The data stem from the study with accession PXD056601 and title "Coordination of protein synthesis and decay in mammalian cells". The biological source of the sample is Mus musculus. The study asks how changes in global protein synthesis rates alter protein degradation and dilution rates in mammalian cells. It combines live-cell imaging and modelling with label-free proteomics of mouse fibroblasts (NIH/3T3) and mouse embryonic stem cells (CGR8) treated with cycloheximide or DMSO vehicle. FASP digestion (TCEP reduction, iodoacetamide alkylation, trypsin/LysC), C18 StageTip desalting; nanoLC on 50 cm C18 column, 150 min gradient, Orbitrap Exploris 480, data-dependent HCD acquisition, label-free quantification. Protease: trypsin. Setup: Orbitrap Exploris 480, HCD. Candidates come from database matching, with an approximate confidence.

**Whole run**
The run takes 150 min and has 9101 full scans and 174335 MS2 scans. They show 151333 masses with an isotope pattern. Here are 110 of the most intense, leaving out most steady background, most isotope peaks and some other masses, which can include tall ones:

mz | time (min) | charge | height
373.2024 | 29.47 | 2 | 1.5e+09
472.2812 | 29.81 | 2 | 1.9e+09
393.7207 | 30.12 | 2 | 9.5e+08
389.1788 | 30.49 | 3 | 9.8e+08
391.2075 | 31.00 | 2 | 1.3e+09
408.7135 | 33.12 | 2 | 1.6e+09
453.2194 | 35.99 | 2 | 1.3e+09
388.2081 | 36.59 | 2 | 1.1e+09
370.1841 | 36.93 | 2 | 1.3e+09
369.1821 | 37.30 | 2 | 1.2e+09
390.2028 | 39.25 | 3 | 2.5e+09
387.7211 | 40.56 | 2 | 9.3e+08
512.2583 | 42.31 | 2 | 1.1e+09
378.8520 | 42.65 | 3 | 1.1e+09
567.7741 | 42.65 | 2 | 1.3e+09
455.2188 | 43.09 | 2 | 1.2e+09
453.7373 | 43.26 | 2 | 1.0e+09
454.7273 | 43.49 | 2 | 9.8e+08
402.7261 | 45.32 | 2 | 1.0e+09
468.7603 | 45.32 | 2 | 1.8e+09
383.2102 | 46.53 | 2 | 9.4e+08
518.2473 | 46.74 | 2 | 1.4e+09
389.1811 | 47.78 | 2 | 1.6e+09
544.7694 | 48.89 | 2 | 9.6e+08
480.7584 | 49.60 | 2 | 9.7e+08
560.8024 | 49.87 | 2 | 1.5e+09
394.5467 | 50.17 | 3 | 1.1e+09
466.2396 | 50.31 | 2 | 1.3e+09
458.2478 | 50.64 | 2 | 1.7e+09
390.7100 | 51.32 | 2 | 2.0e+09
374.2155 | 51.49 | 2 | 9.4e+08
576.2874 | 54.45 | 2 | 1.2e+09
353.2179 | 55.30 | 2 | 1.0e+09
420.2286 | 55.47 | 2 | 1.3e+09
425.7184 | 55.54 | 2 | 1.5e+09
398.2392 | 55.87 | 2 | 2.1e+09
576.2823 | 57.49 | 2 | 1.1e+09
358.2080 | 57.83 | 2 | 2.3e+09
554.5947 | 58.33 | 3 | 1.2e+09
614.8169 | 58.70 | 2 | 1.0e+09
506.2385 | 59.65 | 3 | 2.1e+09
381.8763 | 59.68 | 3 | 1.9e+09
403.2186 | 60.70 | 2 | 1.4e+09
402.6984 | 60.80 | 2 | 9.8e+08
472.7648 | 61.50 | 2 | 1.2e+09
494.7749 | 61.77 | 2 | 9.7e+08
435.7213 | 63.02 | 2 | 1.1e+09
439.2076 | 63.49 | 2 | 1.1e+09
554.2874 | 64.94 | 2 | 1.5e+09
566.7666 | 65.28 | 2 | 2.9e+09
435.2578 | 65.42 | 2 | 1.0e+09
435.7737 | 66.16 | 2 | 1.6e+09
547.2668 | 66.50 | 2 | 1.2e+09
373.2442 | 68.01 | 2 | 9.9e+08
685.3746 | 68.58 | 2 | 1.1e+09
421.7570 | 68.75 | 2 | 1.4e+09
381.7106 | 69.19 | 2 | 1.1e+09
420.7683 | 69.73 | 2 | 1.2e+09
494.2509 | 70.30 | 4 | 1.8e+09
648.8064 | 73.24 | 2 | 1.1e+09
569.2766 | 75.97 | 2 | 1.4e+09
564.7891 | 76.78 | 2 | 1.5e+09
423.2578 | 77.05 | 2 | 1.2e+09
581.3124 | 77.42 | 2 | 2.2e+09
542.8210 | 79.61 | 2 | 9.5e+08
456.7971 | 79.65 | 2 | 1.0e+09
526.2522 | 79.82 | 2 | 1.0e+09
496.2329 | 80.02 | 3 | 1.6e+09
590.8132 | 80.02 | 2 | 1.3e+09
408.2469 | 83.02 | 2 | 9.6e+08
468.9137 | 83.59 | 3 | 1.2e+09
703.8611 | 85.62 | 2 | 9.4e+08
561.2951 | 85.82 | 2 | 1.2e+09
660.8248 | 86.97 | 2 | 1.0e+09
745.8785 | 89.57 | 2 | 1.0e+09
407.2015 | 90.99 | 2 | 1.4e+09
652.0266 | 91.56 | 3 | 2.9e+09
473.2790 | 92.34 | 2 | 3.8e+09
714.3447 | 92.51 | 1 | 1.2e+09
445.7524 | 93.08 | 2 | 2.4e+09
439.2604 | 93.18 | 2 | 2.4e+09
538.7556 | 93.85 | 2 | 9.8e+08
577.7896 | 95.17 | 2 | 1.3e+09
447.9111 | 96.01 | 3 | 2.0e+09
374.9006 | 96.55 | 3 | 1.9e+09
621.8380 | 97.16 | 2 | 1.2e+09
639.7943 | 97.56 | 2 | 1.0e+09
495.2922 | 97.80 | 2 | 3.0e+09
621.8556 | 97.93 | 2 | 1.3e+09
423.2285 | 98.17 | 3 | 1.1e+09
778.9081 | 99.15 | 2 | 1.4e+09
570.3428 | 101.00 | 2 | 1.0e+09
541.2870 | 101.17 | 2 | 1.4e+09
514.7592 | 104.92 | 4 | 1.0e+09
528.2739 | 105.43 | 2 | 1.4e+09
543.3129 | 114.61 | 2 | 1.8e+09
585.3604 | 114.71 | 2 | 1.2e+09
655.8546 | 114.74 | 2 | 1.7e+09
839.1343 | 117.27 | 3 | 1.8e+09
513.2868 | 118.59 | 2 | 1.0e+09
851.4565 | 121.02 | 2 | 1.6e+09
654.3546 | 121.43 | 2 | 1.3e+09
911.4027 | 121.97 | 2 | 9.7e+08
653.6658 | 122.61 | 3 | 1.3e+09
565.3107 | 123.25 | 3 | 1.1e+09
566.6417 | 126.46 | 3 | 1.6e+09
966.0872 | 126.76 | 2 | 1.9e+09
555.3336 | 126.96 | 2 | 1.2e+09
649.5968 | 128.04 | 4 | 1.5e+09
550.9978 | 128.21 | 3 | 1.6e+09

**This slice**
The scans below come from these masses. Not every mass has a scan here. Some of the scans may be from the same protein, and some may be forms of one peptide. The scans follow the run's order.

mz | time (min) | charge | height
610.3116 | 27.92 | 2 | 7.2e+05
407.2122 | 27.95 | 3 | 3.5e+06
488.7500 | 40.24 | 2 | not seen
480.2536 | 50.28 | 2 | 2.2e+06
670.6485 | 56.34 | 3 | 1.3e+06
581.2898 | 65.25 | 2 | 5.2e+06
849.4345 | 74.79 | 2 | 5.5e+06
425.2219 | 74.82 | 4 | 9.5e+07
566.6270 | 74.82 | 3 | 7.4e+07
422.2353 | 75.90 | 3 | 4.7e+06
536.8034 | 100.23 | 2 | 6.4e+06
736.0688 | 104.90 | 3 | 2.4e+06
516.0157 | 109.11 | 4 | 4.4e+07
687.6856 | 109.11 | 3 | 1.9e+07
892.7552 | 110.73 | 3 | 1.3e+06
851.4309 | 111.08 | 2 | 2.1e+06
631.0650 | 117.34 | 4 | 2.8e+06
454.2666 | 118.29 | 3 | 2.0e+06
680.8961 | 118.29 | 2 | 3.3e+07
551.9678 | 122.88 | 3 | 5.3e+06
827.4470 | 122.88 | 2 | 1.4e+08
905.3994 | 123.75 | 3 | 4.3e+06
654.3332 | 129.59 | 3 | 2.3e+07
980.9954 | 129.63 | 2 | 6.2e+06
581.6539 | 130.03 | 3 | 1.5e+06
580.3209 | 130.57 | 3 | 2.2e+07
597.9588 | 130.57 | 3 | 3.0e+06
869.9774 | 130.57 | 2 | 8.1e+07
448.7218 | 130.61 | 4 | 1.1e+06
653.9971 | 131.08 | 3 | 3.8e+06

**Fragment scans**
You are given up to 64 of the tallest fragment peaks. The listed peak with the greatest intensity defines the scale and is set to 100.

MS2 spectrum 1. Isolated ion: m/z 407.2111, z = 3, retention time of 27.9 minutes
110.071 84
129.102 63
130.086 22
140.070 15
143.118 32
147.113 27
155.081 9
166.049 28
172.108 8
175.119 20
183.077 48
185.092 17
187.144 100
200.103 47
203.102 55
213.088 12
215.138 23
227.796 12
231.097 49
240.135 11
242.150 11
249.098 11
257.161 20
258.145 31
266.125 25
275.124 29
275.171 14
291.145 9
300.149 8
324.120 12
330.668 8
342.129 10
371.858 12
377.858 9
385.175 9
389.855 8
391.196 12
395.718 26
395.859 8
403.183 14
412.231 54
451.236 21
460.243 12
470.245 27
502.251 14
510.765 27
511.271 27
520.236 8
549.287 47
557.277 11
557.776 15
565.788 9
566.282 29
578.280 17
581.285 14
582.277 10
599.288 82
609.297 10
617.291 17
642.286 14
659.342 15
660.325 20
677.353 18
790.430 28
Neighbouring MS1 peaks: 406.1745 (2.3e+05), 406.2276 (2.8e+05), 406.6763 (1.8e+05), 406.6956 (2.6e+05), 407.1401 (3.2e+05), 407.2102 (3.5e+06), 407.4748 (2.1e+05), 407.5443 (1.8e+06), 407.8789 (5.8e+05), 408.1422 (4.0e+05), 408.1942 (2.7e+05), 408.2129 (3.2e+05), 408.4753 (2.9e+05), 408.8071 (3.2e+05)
Possible sequences: {"AQTELQHHQK": 0.99}
From: Golgb1 protein (Golgb1, B2RWW2)
What each peak is: 110.071: imm(H); 129.102: y1-H2O; 130.086: y1-NH3; 147.113: y1; 172.108: a2; 183.077: b2-NH3; 200.103: b2; 257.161: y2-H2O; 258.145: y2-NH3; 275.171: y2; 330.668: y5-NH3(2+); 395.718: y6(2+); 403.183: int(QHH); 412.231: y3; 451.236: y7-H2O(2+); 460.243: y7(2+); 502.251: y8-NH3(2+); 510.765: y8(2+); 511.271: y8(2+) M+1; 549.287: y4; 565.788: y9-H2O(2+); 566.282: y9-NH3(2+); 660.325: y5-NH3; 677.353: y5; 790.430: y6

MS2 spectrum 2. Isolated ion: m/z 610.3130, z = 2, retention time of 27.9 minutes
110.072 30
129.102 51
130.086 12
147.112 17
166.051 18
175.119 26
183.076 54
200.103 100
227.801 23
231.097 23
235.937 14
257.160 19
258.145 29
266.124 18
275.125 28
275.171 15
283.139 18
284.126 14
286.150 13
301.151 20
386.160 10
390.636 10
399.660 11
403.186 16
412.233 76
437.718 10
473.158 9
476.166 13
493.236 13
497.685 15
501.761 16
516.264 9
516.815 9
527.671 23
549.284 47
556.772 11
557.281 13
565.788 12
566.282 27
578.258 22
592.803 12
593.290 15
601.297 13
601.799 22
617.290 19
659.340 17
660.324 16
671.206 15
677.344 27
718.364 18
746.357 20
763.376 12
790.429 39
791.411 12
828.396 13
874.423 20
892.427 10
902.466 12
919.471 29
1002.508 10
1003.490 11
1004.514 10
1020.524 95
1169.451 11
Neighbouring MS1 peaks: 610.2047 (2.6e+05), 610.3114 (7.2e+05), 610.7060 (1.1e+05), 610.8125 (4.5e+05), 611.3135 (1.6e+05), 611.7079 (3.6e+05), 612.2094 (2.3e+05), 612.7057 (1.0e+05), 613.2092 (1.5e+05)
Same neutral mass as scan 1, in a different charge state and at about the same time. Recurring here: that scan's b2, y1, y2, y3, y4, y5 and y6.
Possible sequences: {"AQTELQHHQK": 0.99}
From: Golgb1 protein (Golgb1, B2RWW2)
What each peak is: 110.072: imm(H); 129.102: y1-H2O; 130.086: y1-NH3; 147.112: y1; 183.076: b2-NH3; 200.103: b2; 231.097: int(TE); 257.160: y2-H2O; 258.145: y2-NH3; 266.124: int(QH); 275.125: int(HH); 275.171: y2; 283.139: b3-H2O; 284.126: b3-NH3; 301.151: b3; 403.186: int(QHH); 412.233: y3; 501.761: y8-H2O(2+); 516.264: int(LQHH); 549.284: y4; 565.788: y9-H2O(2+); 566.282: y9-NH3(2+); 601.297: precursor-H2O(2+); 601.799: precursor-NH3(2+); 660.324: y5-NH3; 677.344: y5; 790.429: y6; 919.471: y7; 1002.508: y8-H2O; 1003.490: y8-NH3; 1020.524: y8

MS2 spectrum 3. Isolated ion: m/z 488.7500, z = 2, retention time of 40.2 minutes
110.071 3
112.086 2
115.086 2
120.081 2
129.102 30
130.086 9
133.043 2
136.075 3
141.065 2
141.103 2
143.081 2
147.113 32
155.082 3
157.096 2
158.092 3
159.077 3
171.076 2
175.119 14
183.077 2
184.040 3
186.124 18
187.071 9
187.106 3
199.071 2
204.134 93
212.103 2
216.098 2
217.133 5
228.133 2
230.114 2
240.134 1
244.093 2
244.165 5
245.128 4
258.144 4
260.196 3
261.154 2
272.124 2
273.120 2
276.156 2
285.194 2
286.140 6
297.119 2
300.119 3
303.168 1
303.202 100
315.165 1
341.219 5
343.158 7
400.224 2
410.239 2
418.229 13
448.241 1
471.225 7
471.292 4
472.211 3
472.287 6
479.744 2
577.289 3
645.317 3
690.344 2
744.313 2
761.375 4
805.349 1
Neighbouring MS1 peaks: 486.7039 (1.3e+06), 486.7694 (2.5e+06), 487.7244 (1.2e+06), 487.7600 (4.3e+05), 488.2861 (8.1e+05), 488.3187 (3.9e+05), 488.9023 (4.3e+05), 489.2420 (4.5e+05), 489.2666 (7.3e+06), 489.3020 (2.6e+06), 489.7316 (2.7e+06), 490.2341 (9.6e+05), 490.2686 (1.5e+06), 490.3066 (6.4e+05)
Possible sequences: {"QASLEATEK": 0.90}
From: Golgb1 protein (Golgb1, B2RWW2)
What each peak is: 129.102: y1-H2O; 130.086: y1-NH3; 147.113: y1; 183.077: b2-NH3; 258.144: y2-H2O; 276.156: y2; 400.224: b4; 448.241: y4; 479.744: precursor-H2O(2+); 577.289: y5

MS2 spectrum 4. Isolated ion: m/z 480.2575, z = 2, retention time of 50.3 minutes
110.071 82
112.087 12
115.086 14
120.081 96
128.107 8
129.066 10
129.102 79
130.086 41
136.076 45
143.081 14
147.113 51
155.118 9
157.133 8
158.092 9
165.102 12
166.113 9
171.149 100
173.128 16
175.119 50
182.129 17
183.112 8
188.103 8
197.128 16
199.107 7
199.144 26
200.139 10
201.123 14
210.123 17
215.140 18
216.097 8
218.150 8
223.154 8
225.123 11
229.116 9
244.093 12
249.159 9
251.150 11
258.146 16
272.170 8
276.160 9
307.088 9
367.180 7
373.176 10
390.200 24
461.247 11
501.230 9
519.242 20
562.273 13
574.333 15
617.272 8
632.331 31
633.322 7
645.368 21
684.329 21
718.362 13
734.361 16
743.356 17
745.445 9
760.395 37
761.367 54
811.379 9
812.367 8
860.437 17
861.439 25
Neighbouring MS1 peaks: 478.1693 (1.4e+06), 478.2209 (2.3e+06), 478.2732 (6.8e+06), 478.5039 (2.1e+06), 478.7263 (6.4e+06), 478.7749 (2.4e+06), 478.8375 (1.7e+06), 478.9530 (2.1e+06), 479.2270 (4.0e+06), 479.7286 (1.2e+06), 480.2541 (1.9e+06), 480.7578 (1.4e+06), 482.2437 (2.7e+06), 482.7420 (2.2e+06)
Possible sequences: {"VVELENEK": 0.99}
From: Golgb1 protein (Golgb1, B2RWW2)
What each peak is: 129.102: y1-H2O; 130.086: y1-NH3; 147.113: y1; 171.149: a2; 199.144: b2; 258.146: y2-H2O; 276.160: y2; 373.176: y3-NH3; 390.200: y3; 501.230: y4-H2O; 519.242: y4; 632.331: y5; 743.356: y6-H2O; 761.367: y6; 860.437: y7

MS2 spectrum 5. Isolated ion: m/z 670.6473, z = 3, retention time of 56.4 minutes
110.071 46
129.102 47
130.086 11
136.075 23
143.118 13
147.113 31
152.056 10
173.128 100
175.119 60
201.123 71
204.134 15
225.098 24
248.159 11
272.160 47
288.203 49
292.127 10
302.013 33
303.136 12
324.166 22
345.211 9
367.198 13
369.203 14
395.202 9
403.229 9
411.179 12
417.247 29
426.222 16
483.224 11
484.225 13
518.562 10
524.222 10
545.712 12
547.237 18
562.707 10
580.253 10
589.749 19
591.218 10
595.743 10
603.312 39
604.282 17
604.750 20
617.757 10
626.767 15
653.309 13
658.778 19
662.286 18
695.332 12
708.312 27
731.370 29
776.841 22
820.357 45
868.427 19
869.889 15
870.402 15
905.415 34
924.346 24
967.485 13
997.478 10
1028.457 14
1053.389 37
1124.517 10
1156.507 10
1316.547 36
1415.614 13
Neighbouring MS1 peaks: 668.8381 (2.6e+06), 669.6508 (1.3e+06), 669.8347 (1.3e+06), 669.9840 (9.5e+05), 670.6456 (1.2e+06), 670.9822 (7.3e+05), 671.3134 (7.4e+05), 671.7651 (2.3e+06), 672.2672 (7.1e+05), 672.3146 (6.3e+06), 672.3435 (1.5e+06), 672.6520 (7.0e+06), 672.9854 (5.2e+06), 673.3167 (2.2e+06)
Possible sequences: {"SLAVSHVC[Carbamidomethyl]QC[Carbamidomethyl]HQGELER": 0.99}
From: Golgb1 protein (Golgb1, B2RWW2)
What each peak is: 110.071: imm(H); 173.128: a2; 175.119: y1; 201.123: b2; 225.098: int(SH); 272.160: b3; 324.166: int(VSH); 395.202: int(AVSH); 417.247: y3; 483.224: b9-NH3(2+); 603.312: y5; 658.778: y10(2+); 708.312: y11(2+); 731.370: y6; 776.841: y12(2+); 820.357: y13(2+); 868.427: y7; 869.889: y14(2+); 905.415: y15(2+); 1028.457: y8; 1156.507: y9; 1316.547: y10; 1415.614: y11

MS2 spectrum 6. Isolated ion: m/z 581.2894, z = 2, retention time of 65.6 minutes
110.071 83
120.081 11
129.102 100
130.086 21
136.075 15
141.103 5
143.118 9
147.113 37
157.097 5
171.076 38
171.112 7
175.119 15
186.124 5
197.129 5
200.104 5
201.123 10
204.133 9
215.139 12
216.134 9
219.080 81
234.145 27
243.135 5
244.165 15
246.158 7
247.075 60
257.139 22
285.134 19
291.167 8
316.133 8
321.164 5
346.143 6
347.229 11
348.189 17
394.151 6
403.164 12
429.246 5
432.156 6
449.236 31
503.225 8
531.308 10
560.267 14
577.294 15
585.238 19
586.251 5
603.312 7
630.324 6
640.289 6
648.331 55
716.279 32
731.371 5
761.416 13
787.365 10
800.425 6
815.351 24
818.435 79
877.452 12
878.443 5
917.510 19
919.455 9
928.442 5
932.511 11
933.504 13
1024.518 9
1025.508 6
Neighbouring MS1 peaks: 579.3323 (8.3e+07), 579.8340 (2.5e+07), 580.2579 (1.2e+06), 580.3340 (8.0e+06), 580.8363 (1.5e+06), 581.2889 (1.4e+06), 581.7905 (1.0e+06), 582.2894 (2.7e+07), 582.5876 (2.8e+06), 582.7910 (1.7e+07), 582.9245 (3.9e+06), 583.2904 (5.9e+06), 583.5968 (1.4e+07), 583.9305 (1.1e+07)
Possible sequences: {"HFGENMVISK": 0.90}
What each peak is: 110.071: imm(H); 120.081: imm(F); 129.102: y1-H2O; 130.086: y1-NH3; 147.113: y1; 216.134: y2-H2O; 234.145: y2; 257.139: a2; 285.134: b2; 347.229: y3; 432.156: int(GENM); 585.238: b5; 716.279: b6; 815.351: b7; 877.452: y8; 928.442: b8; 1024.518: y9

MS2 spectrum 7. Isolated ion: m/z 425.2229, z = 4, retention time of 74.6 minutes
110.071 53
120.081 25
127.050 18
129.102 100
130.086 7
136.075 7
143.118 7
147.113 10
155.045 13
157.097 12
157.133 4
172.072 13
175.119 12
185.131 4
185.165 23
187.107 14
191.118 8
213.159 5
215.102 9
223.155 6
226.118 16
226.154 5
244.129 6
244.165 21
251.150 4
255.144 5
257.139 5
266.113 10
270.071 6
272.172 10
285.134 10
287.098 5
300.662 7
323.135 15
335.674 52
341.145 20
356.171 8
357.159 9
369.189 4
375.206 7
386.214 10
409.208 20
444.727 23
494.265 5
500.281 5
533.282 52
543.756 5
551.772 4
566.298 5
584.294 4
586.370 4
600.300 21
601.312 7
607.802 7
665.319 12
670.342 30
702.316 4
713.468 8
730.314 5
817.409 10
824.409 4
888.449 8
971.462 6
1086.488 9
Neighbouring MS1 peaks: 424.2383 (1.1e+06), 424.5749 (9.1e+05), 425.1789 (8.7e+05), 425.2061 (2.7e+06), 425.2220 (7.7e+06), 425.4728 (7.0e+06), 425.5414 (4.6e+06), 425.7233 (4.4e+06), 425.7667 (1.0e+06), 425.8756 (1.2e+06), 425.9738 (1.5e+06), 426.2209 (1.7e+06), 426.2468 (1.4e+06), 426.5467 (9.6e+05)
Possible sequences: {"GVIVDKDFSHPQMPK": 0.99}
From: T-complex protein 1 subunit epsilon (Cct5, P80316)
What each peak is: 110.071: imm(H); 120.081: imm(F); 129.102: a2; 130.086: y1-NH3; 147.113: y1; 157.097: b2; 226.154: y2-H2O; 244.165: y2; 300.662: y5(2+); 357.159: int(PQM); 369.189: y6(2+); 375.206: y3; 543.756: y9(2+); 607.802: y10(2+); 665.319: y11(2+); 824.409: y7
Another precursor seems to contribute: GNDVAFHFNPR (3+, m/z 425.21): 172.072: b2; 175.119: y1; 272.172: y2; 287.098: b3; 386.214: y3; 533.282: y4; 670.342: y5; 817.409: y6; 888.449: y7

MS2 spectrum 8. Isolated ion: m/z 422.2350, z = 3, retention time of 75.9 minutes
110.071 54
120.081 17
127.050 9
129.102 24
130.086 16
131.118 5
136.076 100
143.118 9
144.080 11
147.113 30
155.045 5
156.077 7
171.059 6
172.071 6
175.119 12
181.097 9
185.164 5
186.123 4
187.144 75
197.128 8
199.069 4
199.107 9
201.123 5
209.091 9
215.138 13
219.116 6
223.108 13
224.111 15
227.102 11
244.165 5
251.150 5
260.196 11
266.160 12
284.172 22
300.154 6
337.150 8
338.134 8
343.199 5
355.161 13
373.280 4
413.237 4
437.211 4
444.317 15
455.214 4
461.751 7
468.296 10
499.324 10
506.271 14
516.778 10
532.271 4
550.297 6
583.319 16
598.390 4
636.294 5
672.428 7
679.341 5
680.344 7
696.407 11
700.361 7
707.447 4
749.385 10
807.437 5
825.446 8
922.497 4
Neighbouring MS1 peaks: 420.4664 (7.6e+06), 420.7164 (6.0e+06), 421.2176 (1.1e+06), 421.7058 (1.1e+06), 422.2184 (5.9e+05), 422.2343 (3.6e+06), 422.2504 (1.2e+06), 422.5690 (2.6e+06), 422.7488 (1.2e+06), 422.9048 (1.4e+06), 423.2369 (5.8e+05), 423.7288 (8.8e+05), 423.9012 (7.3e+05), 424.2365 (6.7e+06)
Possible sequences: {"TLQPELDALHK": 0.99}
From: Golgb1 protein (Golgb1, B2RWW2)
What each peak is: 110.071: imm(H); 129.102: y1-H2O; 130.086: y1-NH3; 147.113: y1; 187.144: a2; 197.128: b2-H2O; 215.138: b2; 266.160: y2-H2O; 284.172: y2; 300.154: int(LDA); 337.150: int(QPE-H2O); 343.199: b3; 355.161: int(QPE); 413.237: int(LDAL); 437.211: int(DALH); 455.214: int(PELD); 461.751: y8(2+); 468.296: y4; 516.778: y9-H2O(2+); 583.319: y5; 696.407: y6; 807.437: y7-H2O; 825.446: y7; 922.497: y8

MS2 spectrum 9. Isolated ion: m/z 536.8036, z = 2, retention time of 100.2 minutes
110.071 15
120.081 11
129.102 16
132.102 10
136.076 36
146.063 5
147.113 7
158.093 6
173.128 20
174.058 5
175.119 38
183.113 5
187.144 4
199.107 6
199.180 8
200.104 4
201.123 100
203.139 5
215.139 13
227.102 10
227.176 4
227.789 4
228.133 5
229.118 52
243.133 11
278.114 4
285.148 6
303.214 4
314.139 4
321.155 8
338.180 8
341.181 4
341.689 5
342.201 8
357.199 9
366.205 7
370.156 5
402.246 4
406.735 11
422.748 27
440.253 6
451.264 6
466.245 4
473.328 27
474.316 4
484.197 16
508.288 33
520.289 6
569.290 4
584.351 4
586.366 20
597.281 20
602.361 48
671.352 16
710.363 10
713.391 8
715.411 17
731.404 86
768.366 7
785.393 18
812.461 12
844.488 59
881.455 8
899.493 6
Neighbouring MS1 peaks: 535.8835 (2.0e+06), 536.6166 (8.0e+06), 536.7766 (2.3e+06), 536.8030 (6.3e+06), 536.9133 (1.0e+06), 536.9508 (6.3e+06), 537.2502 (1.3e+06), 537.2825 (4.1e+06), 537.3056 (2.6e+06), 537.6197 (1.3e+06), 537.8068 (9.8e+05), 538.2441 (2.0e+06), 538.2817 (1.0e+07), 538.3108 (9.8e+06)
Possible sequences: {"VELEVAERK": 0.95}
From: Golgb1 protein (Golgb1, B2RWW2)
What each peak is: 129.102: y1-H2O; 147.113: y1; 201.123: a2; 215.139: int(EL-CO); 229.118: b2; 243.133: int(EL); 303.214: y2; 342.201: b3; 357.199: y6-H2O(2+); 366.205: y6(2+); 422.748: y7(2+); 584.351: y5-H2O; 602.361: y5; 713.391: y6-H2O; 731.404: y6; 844.488: y7
Another precursor seems to contribute: MTHNLLLNYGLYR (3+, m/z 536.62): 175.119: y1; 338.180: y2; 370.156: b3; 451.264: y3; 484.197: b4; 508.288: y4; 597.281: b5; 671.352: y5; 710.363: b6; 785.393: y6

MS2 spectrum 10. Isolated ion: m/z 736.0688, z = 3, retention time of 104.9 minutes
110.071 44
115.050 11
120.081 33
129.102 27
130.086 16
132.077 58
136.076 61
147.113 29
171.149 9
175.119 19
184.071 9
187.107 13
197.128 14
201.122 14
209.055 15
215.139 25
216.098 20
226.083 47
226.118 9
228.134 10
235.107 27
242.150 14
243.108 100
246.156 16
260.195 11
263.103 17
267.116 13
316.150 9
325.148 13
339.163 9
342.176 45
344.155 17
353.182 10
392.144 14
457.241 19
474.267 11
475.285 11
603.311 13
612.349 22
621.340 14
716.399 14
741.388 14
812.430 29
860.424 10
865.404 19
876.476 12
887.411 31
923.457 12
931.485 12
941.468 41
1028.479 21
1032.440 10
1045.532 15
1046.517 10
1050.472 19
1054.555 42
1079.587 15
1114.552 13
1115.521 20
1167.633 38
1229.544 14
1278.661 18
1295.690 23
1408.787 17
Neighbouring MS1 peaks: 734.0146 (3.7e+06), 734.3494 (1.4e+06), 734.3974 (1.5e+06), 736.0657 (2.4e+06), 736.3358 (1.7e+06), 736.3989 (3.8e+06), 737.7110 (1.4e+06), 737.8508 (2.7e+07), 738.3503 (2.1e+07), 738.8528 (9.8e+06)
Possible sequences: {"NQVLSQQLQLLEAEHNTLK": 0.99}
From: Golgb1 protein (Golgb1, B2RWW2)
What each peak is: 110.071: imm(H); 129.102: y1-H2O; 130.086: y1-NH3; 147.113: y1; 197.128: int(TL-H2O); 201.122: int(LS); 215.139: int(TL); 216.098: int(SQ); 226.083: b2-NH3; 228.134: int(QV); 242.150: int(QL); 243.108: b2; 260.195: y2; 325.148: b3-NH3; 342.176: b3; 344.155: int(SQQ); 457.241: int(LSQQ); 475.285: y4; 612.349: y5; 741.388: y6; 812.430: y7; 876.476: y15(2+); 923.457: y8-H2O; 941.468: y8; 1054.555: y9; 1167.633: y10; 1278.661: y11-NH3; 1295.690: y11; 1408.787: y12

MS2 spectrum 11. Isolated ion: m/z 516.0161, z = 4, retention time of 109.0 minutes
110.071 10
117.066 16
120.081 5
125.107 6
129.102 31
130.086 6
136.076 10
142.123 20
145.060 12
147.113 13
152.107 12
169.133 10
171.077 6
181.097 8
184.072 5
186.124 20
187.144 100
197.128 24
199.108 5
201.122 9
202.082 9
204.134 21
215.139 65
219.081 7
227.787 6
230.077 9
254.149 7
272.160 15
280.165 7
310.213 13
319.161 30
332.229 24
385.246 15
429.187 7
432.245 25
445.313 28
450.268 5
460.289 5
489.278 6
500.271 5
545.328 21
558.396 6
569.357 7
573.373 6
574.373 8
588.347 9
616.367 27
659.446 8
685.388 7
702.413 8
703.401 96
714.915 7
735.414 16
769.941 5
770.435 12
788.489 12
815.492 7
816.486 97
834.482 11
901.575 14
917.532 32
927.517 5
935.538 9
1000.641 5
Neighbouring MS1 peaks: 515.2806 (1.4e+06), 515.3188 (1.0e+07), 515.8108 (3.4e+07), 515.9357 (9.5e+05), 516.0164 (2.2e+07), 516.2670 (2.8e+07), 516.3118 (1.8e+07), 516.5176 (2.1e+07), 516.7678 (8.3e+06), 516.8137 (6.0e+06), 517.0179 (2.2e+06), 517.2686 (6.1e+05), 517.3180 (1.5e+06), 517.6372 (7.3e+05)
Possible sequences: {"GSNDMQYQHVIETLIGKK": 0.98}
From: T-complex protein 1 subunit epsilon (Cct5, P80316)
What each peak is: 110.071: imm(H); 117.066: a2; 129.102: y1-H2O; 130.086: y1-NH3; 136.076: imm(Y); 145.060: b2; 147.113: y1; 332.229: y3; 445.313: y4; 558.396: y5; 569.357: y10(2+); 659.446: y6; 714.915: y12(2+); 769.941: y13-H2O(2+); 770.435: y13-NH3(2+); 788.489: y7; 901.575: y8; 1000.641: y9
Another precursor seems to contribute: LTLSALLDGK (2+, m/z 515.81): 204.134: y2; 215.139: b2; 319.161: y3; 432.245: y4; 545.328: y5; 616.367: y6; 703.401: y7; 816.486: y8; 917.532: y9

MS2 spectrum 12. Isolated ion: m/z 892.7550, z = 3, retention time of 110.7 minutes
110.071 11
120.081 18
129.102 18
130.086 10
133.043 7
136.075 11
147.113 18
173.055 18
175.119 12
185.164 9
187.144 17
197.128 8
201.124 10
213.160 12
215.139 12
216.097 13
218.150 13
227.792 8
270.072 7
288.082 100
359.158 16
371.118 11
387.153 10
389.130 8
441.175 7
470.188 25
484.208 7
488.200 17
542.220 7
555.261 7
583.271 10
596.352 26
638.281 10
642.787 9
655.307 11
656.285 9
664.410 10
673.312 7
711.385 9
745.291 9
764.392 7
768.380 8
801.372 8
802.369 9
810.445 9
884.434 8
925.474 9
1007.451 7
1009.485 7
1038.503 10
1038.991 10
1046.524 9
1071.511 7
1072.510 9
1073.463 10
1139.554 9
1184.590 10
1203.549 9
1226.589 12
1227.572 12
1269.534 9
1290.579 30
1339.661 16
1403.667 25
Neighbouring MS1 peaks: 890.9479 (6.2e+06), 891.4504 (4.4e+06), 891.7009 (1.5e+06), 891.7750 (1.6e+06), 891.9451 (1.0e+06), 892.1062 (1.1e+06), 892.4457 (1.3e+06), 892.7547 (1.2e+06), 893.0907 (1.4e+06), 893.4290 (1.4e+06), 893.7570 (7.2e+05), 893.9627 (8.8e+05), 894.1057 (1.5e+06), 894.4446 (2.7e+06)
Possible sequences: {"DGDVTITNDGATILSMM[Oxidation]DVDHQIAK": 0.95}
From: T-complex protein 1 subunit epsilon (Cct5, P80316)
What each peak is: 110.071: imm(H); 129.102: y1-H2O; 130.086: y1-NH3; 147.113: y1; 173.055: b2; 187.144: int(TI-CO); 197.128: int(TI-H2O); 201.124: y2-NH3; 215.139: int(TI); 216.097: int(TN); 218.150: y2; 270.072: b3-H2O; 288.082: b3; 359.158: a4; 387.153: b4; 470.188: b5-H2O; 488.200: b5; 583.271: b6-H2O; 596.352: y5; 711.385: y6; 810.445: y7; 925.474: y8; 1038.503: y19(2+); 1072.510: y9; 1139.554: y10-CH4SO; 1203.549: y10; 1226.589: y11-CH4SO; 1290.579: y11; 1339.661: y12-CH4SO; 1403.667: y12

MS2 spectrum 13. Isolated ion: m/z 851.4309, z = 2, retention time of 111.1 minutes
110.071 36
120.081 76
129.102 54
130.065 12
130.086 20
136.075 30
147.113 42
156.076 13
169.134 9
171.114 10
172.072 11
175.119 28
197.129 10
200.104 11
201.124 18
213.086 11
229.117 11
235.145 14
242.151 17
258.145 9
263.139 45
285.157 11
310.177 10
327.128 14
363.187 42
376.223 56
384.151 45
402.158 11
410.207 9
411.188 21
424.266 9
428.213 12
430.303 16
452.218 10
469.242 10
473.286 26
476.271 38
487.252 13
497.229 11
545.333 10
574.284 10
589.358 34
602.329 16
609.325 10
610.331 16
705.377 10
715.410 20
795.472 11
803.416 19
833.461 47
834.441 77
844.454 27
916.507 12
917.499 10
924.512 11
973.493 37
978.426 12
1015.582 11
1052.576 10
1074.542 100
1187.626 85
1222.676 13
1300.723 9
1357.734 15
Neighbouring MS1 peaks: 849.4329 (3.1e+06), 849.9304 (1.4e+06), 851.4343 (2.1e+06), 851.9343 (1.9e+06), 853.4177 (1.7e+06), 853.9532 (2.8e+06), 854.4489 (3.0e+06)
Possible sequences: {"ETNGLLTEELEGLQR": 0.90}
From: Mitotic spindle assembly checkpoint protein MAD1 (Mad1l1, Q9WTX8)
What each peak is: 175.119: y1; 213.086: b2-H2O; 285.157: int(NGL); 327.128: b3-H2O; 384.151: b4-H2O; 402.158: b4; 428.213: int(EGLQ); 473.286: y4; 487.252: y8(2+); 602.329: y5; 715.410: y6; 844.454: y7; 973.493: y8; 1074.542: y9; 1187.626: y10; 1300.723: y11; 1357.734: y12

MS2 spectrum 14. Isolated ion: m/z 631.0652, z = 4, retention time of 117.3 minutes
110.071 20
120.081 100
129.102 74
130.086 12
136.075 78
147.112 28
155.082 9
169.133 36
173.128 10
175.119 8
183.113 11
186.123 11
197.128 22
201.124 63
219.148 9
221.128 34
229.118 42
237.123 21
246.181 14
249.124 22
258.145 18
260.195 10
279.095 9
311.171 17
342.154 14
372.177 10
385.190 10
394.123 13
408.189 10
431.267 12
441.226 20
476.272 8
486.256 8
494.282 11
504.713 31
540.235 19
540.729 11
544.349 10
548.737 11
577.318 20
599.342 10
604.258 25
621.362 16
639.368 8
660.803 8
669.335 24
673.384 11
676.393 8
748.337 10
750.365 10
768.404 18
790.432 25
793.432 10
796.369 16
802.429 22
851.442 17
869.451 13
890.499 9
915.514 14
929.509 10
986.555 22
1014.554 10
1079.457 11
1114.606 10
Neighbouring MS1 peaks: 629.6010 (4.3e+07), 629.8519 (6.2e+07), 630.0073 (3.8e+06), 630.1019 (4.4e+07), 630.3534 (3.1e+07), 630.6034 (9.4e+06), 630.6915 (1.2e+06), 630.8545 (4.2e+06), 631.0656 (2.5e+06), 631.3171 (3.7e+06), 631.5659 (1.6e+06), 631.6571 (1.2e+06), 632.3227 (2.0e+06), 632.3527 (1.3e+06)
Possible sequences: {"VHAHSSEMEAQLSQALEELGVQK": 0.99}
From: Mitotic spindle assembly checkpoint protein MAD1 (Mad1l1, Q9WTX8)
What each peak is: 110.071: imm(H); 129.102: y1-H2O; 130.086: y1-NH3; 147.112: y1; 258.145: y2-NH3; 372.177: int(LEE); 431.267: y4; 504.713: b9(2+); 540.235: b10(2+); 544.349: y5; 604.258: b11(2+); 660.803: b12(2+); 673.384: y6; 748.337: b7; 802.429: y7; 915.514: y8; 986.555: y9; 1079.457: b10; 1114.606: y10
Another precursor seems to contribute: VETGVLKPGMVVTFAPVNVTTEVK (4+, m/z 629.60): 229.118: b2; 246.181: y2; 476.272: y4; 486.256: b5; 577.318: y5; 599.342: b6; 790.432: y7

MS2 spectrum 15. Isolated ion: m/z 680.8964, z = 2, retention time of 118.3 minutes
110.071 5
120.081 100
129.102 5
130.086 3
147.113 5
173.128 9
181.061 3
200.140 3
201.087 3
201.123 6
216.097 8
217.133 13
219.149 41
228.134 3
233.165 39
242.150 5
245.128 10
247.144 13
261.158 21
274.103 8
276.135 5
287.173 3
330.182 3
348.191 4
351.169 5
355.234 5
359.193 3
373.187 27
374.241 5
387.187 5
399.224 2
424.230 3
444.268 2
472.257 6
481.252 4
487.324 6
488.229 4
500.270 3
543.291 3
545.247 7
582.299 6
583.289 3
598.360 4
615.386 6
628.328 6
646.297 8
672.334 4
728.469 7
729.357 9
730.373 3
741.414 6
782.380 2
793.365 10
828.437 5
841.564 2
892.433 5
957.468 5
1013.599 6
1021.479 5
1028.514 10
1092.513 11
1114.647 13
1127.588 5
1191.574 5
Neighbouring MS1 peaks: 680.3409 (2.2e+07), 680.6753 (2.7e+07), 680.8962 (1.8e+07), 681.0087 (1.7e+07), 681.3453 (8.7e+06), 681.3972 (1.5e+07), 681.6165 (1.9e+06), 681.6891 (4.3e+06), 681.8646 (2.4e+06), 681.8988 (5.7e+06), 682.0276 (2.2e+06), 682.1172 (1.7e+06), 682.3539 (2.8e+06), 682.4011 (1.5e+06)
Possible sequences: {"FVTGDIIQIINK": 0.99}
From: 55 kDa erythrocyte membrane protein (Mpp1, P70290)
What each peak is: 120.081: imm(F); 129.102: y1-H2O; 130.086: y1-NH3; 147.113: y1; 173.128: int(VT-CO); 200.140: int(IN-CO); 201.123: int(VT); 219.149: a2; 228.134: int(IN); 242.150: int(IQ); 247.144: b2; 261.158: y2; 274.103: int(TGD); 330.182: b3-H2O; 348.191: b3; 355.234: int(IIQ); 374.241: y3; 387.187: int(TGDI); 399.224: int(GDII); 487.324: y4; 598.360: y5-NH3; 615.386: y5; 728.469: y6; 1013.599: y9; 1114.647: y10
Another precursor seems to contribute: FLSQPFQVAEVFTGHM[Oxidation]GK (3+, m/z 680.33): 351.169: y3; 488.229: y4; 545.247: y5; 646.297: y6; 793.365: y7; 892.433: y8; 1021.479: y9; 1092.513: y10

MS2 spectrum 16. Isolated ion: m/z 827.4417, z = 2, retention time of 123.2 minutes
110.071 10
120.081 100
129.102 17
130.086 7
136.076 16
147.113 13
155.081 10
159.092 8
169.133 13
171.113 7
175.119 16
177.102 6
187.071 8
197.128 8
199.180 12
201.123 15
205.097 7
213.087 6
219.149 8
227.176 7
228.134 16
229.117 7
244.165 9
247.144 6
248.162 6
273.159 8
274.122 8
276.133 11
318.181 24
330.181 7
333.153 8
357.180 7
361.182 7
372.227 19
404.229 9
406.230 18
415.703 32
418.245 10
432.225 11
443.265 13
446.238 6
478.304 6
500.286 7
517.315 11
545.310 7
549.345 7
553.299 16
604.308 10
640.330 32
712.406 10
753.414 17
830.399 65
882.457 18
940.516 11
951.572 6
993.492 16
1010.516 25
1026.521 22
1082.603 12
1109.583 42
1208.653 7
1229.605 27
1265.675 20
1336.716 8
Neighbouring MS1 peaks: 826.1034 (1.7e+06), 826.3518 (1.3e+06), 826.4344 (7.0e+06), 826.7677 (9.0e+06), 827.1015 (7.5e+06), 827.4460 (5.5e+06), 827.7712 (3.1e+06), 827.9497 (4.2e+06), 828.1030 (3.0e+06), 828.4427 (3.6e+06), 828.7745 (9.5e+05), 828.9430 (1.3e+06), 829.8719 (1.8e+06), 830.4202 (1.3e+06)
Possible sequences: {"LGFAGVVQEISFGTTK": 0.99}
From: T-complex protein 1 subunit epsilon (Cct5, P80316)
What each peak is: 120.081: imm(F); 129.102: y1-H2O; 130.086: y1-NH3; 147.113: y1; 171.113: b2; 177.102: int(GF-CO); 201.123: int(IS); 205.097: int(GF); 228.134: int(VQ); 248.162: y2; 276.133: int(GFA); 318.181: b3; 333.153: int(GFAG); 357.180: int(VQE); 406.230: y4; 418.245: a5; 446.238: b5; 517.315: a6; 545.310: b6; 553.299: y5; 640.330: y6; 753.414: y7; 882.457: y8; 993.492: y9-NH3; 1010.516: y9; 1109.583: y10; 1208.653: y11; 1265.675: y12; 1336.716: y13

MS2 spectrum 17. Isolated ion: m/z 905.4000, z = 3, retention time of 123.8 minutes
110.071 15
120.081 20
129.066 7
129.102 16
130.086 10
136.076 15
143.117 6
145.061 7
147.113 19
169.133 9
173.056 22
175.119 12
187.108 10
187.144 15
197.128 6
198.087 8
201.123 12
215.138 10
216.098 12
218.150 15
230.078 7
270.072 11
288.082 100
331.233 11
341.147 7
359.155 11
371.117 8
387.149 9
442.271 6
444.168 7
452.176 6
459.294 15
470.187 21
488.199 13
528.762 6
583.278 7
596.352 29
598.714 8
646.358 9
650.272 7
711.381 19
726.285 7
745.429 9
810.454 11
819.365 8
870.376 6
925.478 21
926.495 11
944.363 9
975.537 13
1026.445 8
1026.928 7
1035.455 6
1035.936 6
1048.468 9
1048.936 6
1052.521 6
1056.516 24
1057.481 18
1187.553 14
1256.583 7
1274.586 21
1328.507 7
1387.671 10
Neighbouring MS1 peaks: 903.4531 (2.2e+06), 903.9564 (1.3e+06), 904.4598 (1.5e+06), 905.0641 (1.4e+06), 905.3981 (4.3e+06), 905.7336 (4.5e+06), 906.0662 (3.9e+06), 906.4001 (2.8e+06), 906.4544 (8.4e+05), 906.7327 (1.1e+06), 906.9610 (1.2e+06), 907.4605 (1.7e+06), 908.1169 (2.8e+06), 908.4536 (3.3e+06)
Possible sequences: {"DGDVTITNDGATILSMM[Oxidation]DVDHQIAK with a calcium ion in place of two protons (+37.947 Da); the site is not settled": 0.45, "DGDVTITNDGATILSM[Oxidation]MDVDHQIAK with a calcium ion in place of two protons (+37.947 Da); the site is not settled": 0.40}
From: T-complex protein 1 subunit epsilon (Cct5, P80316)
What each peak is for the leading candidate: 110.071: imm(H); 129.066: int(GA); 129.102: y1-H2O; 130.086: y1-NH3; 145.061: a2; 147.113: y1; 173.056: b2; 187.144: int(TI-CO); 197.128: int(TI-H2O); 198.087: int(TN-H2O); 201.123: y2-NH3; 215.138: int(TI); 216.098: int(TN); 218.150: y2; 230.078: int(ND); 270.072: b3-H2O; 288.082: b3; 331.233: y3; 359.155: a4; 387.149: b4; 442.271: y4-NH3; 459.294: y4; 470.187: b5-H2O; 488.199: b5; 583.278: b6-H2O; 596.352: y5; 711.381: y6; 810.454: y7; 819.365: y14-H2O(2+); 1048.468: y19-H2O(2+)

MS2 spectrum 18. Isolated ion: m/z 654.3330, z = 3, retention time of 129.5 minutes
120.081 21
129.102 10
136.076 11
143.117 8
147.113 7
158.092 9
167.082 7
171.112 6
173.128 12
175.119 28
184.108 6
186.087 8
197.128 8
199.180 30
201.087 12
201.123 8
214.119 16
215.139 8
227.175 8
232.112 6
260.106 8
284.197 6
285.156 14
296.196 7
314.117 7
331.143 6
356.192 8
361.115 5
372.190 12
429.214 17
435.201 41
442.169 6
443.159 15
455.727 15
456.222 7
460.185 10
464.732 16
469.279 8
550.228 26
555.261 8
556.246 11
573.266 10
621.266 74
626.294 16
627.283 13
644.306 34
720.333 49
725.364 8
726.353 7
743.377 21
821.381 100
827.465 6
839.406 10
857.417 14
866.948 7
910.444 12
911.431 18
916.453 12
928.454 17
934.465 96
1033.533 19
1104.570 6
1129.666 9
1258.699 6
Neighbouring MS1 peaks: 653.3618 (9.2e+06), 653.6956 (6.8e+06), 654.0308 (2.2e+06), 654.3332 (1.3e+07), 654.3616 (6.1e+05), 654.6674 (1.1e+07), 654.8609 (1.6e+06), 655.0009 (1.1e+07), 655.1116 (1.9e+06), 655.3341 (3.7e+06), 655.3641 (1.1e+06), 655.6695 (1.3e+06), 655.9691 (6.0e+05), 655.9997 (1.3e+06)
Possible sequences: {"QMAEIAVNAVLTVADMER": 0.99}
From: T-complex protein 1 subunit epsilon (Cct5, P80316)
What each peak is: 143.117: int(AV-CO); 158.092: y1-NH3; 171.112: int(AV); 173.128: int(TV-CO); 175.119: y1; 186.087: int(NA); 197.128: int(LT-H2O); 201.087: int(AE); 201.123: int(TV); 214.119: int(VN); 215.139: int(LT); 232.112: a2; 260.106: b2; 284.197: int(IAV); 285.156: int(AVN); 314.117: b3-NH3; 331.143: b3; 356.192: int(AVNA); 435.201: y3; 443.159: b4-NH3; 460.185: b4; 550.228: y4; 555.261: b5-H2O; 556.246: b5-NH3; 573.266: b5; 621.266: y5; 626.294: b6-H2O; 627.283: b6-NH3; 644.306: b6; 720.333: y6; 725.364: b7-H2O; 726.353: b7-NH3; 743.377: b7; 821.381: y7; 839.406: b8-H2O; 857.417: b8; 910.444: b9-H2O; 911.431: b9-NH3; 916.453: y8-H2O; 928.454: b9; 934.465: y8; 1033.533: y9; 1104.570: y10

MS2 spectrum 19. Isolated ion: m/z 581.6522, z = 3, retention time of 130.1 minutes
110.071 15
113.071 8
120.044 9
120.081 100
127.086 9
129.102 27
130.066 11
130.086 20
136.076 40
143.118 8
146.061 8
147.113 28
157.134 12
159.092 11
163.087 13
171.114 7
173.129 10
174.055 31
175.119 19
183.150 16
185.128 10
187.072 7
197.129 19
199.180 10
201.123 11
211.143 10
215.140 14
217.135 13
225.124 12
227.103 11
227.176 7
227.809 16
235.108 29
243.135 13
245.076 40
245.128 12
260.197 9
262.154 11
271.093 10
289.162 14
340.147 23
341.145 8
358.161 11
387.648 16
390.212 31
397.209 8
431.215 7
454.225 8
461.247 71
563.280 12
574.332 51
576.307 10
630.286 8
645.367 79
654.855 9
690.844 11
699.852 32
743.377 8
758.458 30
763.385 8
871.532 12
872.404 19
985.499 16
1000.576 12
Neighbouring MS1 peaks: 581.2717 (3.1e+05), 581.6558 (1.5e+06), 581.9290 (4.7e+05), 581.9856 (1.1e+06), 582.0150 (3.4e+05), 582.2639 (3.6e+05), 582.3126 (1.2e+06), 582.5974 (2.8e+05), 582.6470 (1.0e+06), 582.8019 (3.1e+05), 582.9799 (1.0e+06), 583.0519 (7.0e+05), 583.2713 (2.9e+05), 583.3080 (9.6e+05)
Possible sequences: {"W[Trp->Kynurenin]VGGPEIELIAIATGGR": 0.90}
From: T-complex protein 1 subunit epsilon (Cct5, P80316)
What each peak is: 159.092: imm(W); 163.087: a1; 175.119: y1; 262.154: a2; 289.162: y3; 341.145: int(GGPE); 390.212: y4; 397.209: int(GPEI); 461.247: y5; 574.332: y6; 630.286: b6; 645.367: y7; 743.377: b7; 758.458: y8; 871.532: y9; 872.404: b8; 985.499: b9; 1000.576: y10

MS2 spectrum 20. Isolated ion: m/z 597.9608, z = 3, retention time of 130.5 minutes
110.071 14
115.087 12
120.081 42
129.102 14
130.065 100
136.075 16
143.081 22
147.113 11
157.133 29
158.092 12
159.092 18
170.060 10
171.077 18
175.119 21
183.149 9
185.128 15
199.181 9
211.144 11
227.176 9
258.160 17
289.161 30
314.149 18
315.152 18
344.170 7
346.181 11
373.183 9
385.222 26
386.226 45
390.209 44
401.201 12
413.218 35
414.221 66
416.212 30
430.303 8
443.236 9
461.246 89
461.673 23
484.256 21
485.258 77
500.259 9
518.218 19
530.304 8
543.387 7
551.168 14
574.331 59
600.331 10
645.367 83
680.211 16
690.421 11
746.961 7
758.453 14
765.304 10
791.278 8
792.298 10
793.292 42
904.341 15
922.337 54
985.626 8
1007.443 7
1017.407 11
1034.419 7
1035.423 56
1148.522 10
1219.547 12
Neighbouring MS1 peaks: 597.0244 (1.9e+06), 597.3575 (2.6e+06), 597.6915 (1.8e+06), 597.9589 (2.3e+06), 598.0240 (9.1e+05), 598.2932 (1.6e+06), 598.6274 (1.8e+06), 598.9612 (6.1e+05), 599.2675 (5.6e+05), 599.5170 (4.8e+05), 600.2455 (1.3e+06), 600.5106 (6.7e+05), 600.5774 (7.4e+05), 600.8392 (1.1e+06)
Relative to scan 19, this peptide measures about 48.93 Da heavier. The peaks in common include that scan's y1, y3, y4, y5, y6, y7 and y8. Moved by the same mass: that scan's b9 to 1034.419.
Possible sequences: {"WVGGPEIELIAIATGGR, carrying an iron(III) ion in place of three protons (+52.911 Da) at an undetermined site": 0.90}
From: T-complex protein 1 subunit epsilon (Cct5, P80316)
What each peak is: 158.092: y1-NH3; 159.092: imm(W); 175.119: y1; 258.160: a2; 289.161: y3; 373.183: y4-NH3; 390.209: y4; 443.236: y5-H2O; 461.246: y5; 574.331: y6; 645.367: y7; 758.453: y8; 1034.419: b9

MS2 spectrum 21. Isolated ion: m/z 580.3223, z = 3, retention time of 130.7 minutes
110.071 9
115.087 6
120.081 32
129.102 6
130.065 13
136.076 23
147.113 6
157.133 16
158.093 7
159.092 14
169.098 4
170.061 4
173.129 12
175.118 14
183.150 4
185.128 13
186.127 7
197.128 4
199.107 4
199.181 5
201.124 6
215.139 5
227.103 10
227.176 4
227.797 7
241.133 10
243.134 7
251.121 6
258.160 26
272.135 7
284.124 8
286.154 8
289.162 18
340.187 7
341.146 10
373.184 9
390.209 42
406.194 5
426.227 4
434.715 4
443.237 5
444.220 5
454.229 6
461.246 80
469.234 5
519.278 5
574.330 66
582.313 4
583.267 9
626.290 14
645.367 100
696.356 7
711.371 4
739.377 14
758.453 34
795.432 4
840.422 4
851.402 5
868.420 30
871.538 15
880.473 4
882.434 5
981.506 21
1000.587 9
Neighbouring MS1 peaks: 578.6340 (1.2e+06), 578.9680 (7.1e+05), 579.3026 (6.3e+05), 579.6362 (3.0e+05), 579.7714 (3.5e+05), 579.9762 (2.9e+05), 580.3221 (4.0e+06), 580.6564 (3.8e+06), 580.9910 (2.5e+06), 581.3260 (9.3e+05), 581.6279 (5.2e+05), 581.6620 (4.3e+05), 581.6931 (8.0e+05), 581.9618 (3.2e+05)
Against scan 19, the neutral mass is about 3.99 Da lighter. The peaks in common include scan 19's y3, y4, y5, y6, y7, y8, y9 and y10. Shifted by that mass: that scan's b6 to 626.290, b7 to 739.377, b8 to 868.420, b9 to 981.506.
Possible sequences: {"WVGGPEIELIAIATGGR": 0.99}
From: T-complex protein 1 subunit epsilon (Cct5, P80316)
What each peak is: 157.133: int(IA-CO); 158.093: y1-NH3; 159.092: imm(W); 175.118: y1; 185.128: int(IA); 199.107: int(PE-CO); 199.181: int(LI-CO); 215.139: int(EI-CO); 227.103: int(PE); 227.176: int(LI); 243.134: int(EI); 258.160: a2; 272.135: y3-NH3; 284.124: int(GPE); 286.154: b2; 289.162: y3; 340.187: int(PEI); 341.146: int(GGPE); 373.184: y4-NH3; 390.209: y4; 443.237: y5-H2O; 444.220: y5-NH3; 461.246: y5; 574.330: y6; 582.313: int(PEIEL); 626.290: b6; 645.367: y7; 739.377: b7; 758.453: y8; 840.422: a8; 868.420: b8; 871.538: y9; 981.506: b9; 1000.587: y10

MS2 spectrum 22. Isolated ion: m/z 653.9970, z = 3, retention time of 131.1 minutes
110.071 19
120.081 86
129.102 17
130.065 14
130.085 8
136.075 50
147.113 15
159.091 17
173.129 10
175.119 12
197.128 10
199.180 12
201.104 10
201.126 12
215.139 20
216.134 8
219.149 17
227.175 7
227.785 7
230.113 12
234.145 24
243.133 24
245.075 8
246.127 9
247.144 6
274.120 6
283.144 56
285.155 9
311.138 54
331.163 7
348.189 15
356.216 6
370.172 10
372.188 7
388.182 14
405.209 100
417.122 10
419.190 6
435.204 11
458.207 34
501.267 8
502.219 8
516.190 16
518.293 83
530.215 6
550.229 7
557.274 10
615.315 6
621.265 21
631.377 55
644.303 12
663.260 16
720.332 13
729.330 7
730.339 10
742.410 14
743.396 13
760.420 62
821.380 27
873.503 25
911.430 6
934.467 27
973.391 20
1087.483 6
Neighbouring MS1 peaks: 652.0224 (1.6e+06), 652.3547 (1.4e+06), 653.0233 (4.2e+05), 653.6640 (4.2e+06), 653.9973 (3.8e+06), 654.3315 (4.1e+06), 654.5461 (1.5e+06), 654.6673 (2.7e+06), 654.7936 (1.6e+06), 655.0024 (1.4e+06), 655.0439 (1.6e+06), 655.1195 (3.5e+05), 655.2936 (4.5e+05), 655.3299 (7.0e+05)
Possible sequences: {"FYFVGDEDLLEIIGNSK with an M+1 precursor": 0.90}
From: Cytoplasmic dynein 1 heavy chain 1 (Dync1h1, Q9JHU4)
What each peak is: 120.081: imm(F); 129.102: y1-H2O; 130.085: y1-NH3; 136.075: imm(Y); 147.113: y1; 199.180: int(LL-CO); 215.139: int(LE-CO); 216.134: y2-H2O; 219.149: int(FV-CO); 227.175: int(LL); 234.145: y2; 243.133: int(LE); 245.075: int(DE); 247.144: int(FV); 283.144: a2; 285.155: int(IGN); 311.138: b2; 331.163: y3-NH3; 348.189: y3; 356.216: int(LLE); 372.188: int(IGNS); 388.182: y4-NH3; 405.209: y4; 417.122: int(GDED); 419.190: int(FVGD); 458.207: b3; 501.267: y5-NH3; 518.293: y5; 557.274: b4; 631.377: y6; 729.330: b6; 730.339: b6 M+1; 742.410: y7-H2O; 743.396: y7-NH3; 760.420: y7; 873.503: y8; 973.391: b8

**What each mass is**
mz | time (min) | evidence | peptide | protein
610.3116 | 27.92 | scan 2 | AQTELQHHQK | Golgb1
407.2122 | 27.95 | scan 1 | AQTELQHHQK | Golgb1
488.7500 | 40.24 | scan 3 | QASLEATEK | Golgb1
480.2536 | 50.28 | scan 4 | VVELENEK | Golgb1
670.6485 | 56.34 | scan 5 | SLAVSHVC[Carbamidomethyl]QC[Carbamidomethyl]HQGELER | Golgb1
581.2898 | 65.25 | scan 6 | HFGENMVISK | -
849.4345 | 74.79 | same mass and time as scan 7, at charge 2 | GVIVDKDFSHPQMPK | Cct5
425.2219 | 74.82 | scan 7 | GVIVDKDFSHPQMPK | Cct5
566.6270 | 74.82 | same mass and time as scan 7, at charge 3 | GVIVDKDFSHPQMPK | Cct5
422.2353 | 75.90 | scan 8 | TLQPELDALHK | Golgb1
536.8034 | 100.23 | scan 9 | VELEVAERK | Golgb1
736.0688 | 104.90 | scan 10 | NQVLSQQLQLLEAEHNTLK | Golgb1
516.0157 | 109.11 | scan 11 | GSNDMQYQHVIETLIGKK | Cct5
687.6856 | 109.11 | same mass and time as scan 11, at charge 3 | GSNDMQYQHVIETLIGKK | Cct5
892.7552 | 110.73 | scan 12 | DGDVTITNDGATILSMM[Oxidation]DVDHQIAK | Cct5
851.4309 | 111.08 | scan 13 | ETNGLLTEELEGLQR | Mad1l1
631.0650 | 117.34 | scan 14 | VHAHSSEMEAQLSQALEELGVQK | Mad1l1
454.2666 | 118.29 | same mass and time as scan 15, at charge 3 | FVTGDIIQIINK | Mpp1
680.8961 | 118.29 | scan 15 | FVTGDIIQIINK | Mpp1
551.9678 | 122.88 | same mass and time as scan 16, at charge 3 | LGFAGVVQEISFGTTK | Cct5
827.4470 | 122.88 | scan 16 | LGFAGVVQEISFGTTK | Cct5
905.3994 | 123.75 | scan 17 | DGDVTITNDGATILSMM[Oxidation]DVDHQIAK with a calcium ion in place of two protons (+37.947 Da); the site is not settled (site uncertain) | Cct5
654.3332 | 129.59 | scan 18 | QMAEIAVNAVLTVADMER | Cct5
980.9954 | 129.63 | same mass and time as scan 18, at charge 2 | QMAEIAVNAVLTVADMER | Cct5
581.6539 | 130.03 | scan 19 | W[Trp->Kynurenin]VGGPEIELIAIATGGR | Cct5
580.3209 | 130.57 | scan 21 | WVGGPEIELIAIATGGR | Cct5
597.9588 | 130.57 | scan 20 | WVGGPEIELIAIATGGR with an iron(III) ion in place of three protons (+52.911 Da); the site is not settled | Cct5
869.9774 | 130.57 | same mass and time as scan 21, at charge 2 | WVGGPEIELIAIATGGR | Cct5
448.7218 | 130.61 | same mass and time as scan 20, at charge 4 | WVGGPEIELIAIATGGR, carrying an iron(III) ion in place of three protons (+52.911 Da) at an undetermined site | Cct5
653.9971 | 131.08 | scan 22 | FYFVGDEDLLEIIGNSK with an M+1 precursor | Dync1h1

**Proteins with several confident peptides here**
- Scans 1, 2, 3, 4, 5, 8, 9 and 10: 7 peptides of Golgb1 protein (Golgb1, B2RWW2). These scans cover residues 297-315, 332-340, 485-492, 673-689, 1378-1388, 1758-1766 and 2256-2265 of its 3238 residues.
- Scans 7, 11, 12, 16, 17, 18, 19, 20 and 21: 6 peptides of T-complex protein 1 subunit epsilon (Cct5, P80316). These scans cover residues 65-89, 184-201, 227-241, 324-340, 353-368 and 497-514 of its 541 residues.
- Scans 13 and 14: 2 peptides of Mitotic spindle assembly checkpoint protein MAD1 (Mad1l1, Q9WTX8). These scans cover residues 274-288 and 445-467 of its 717 residues.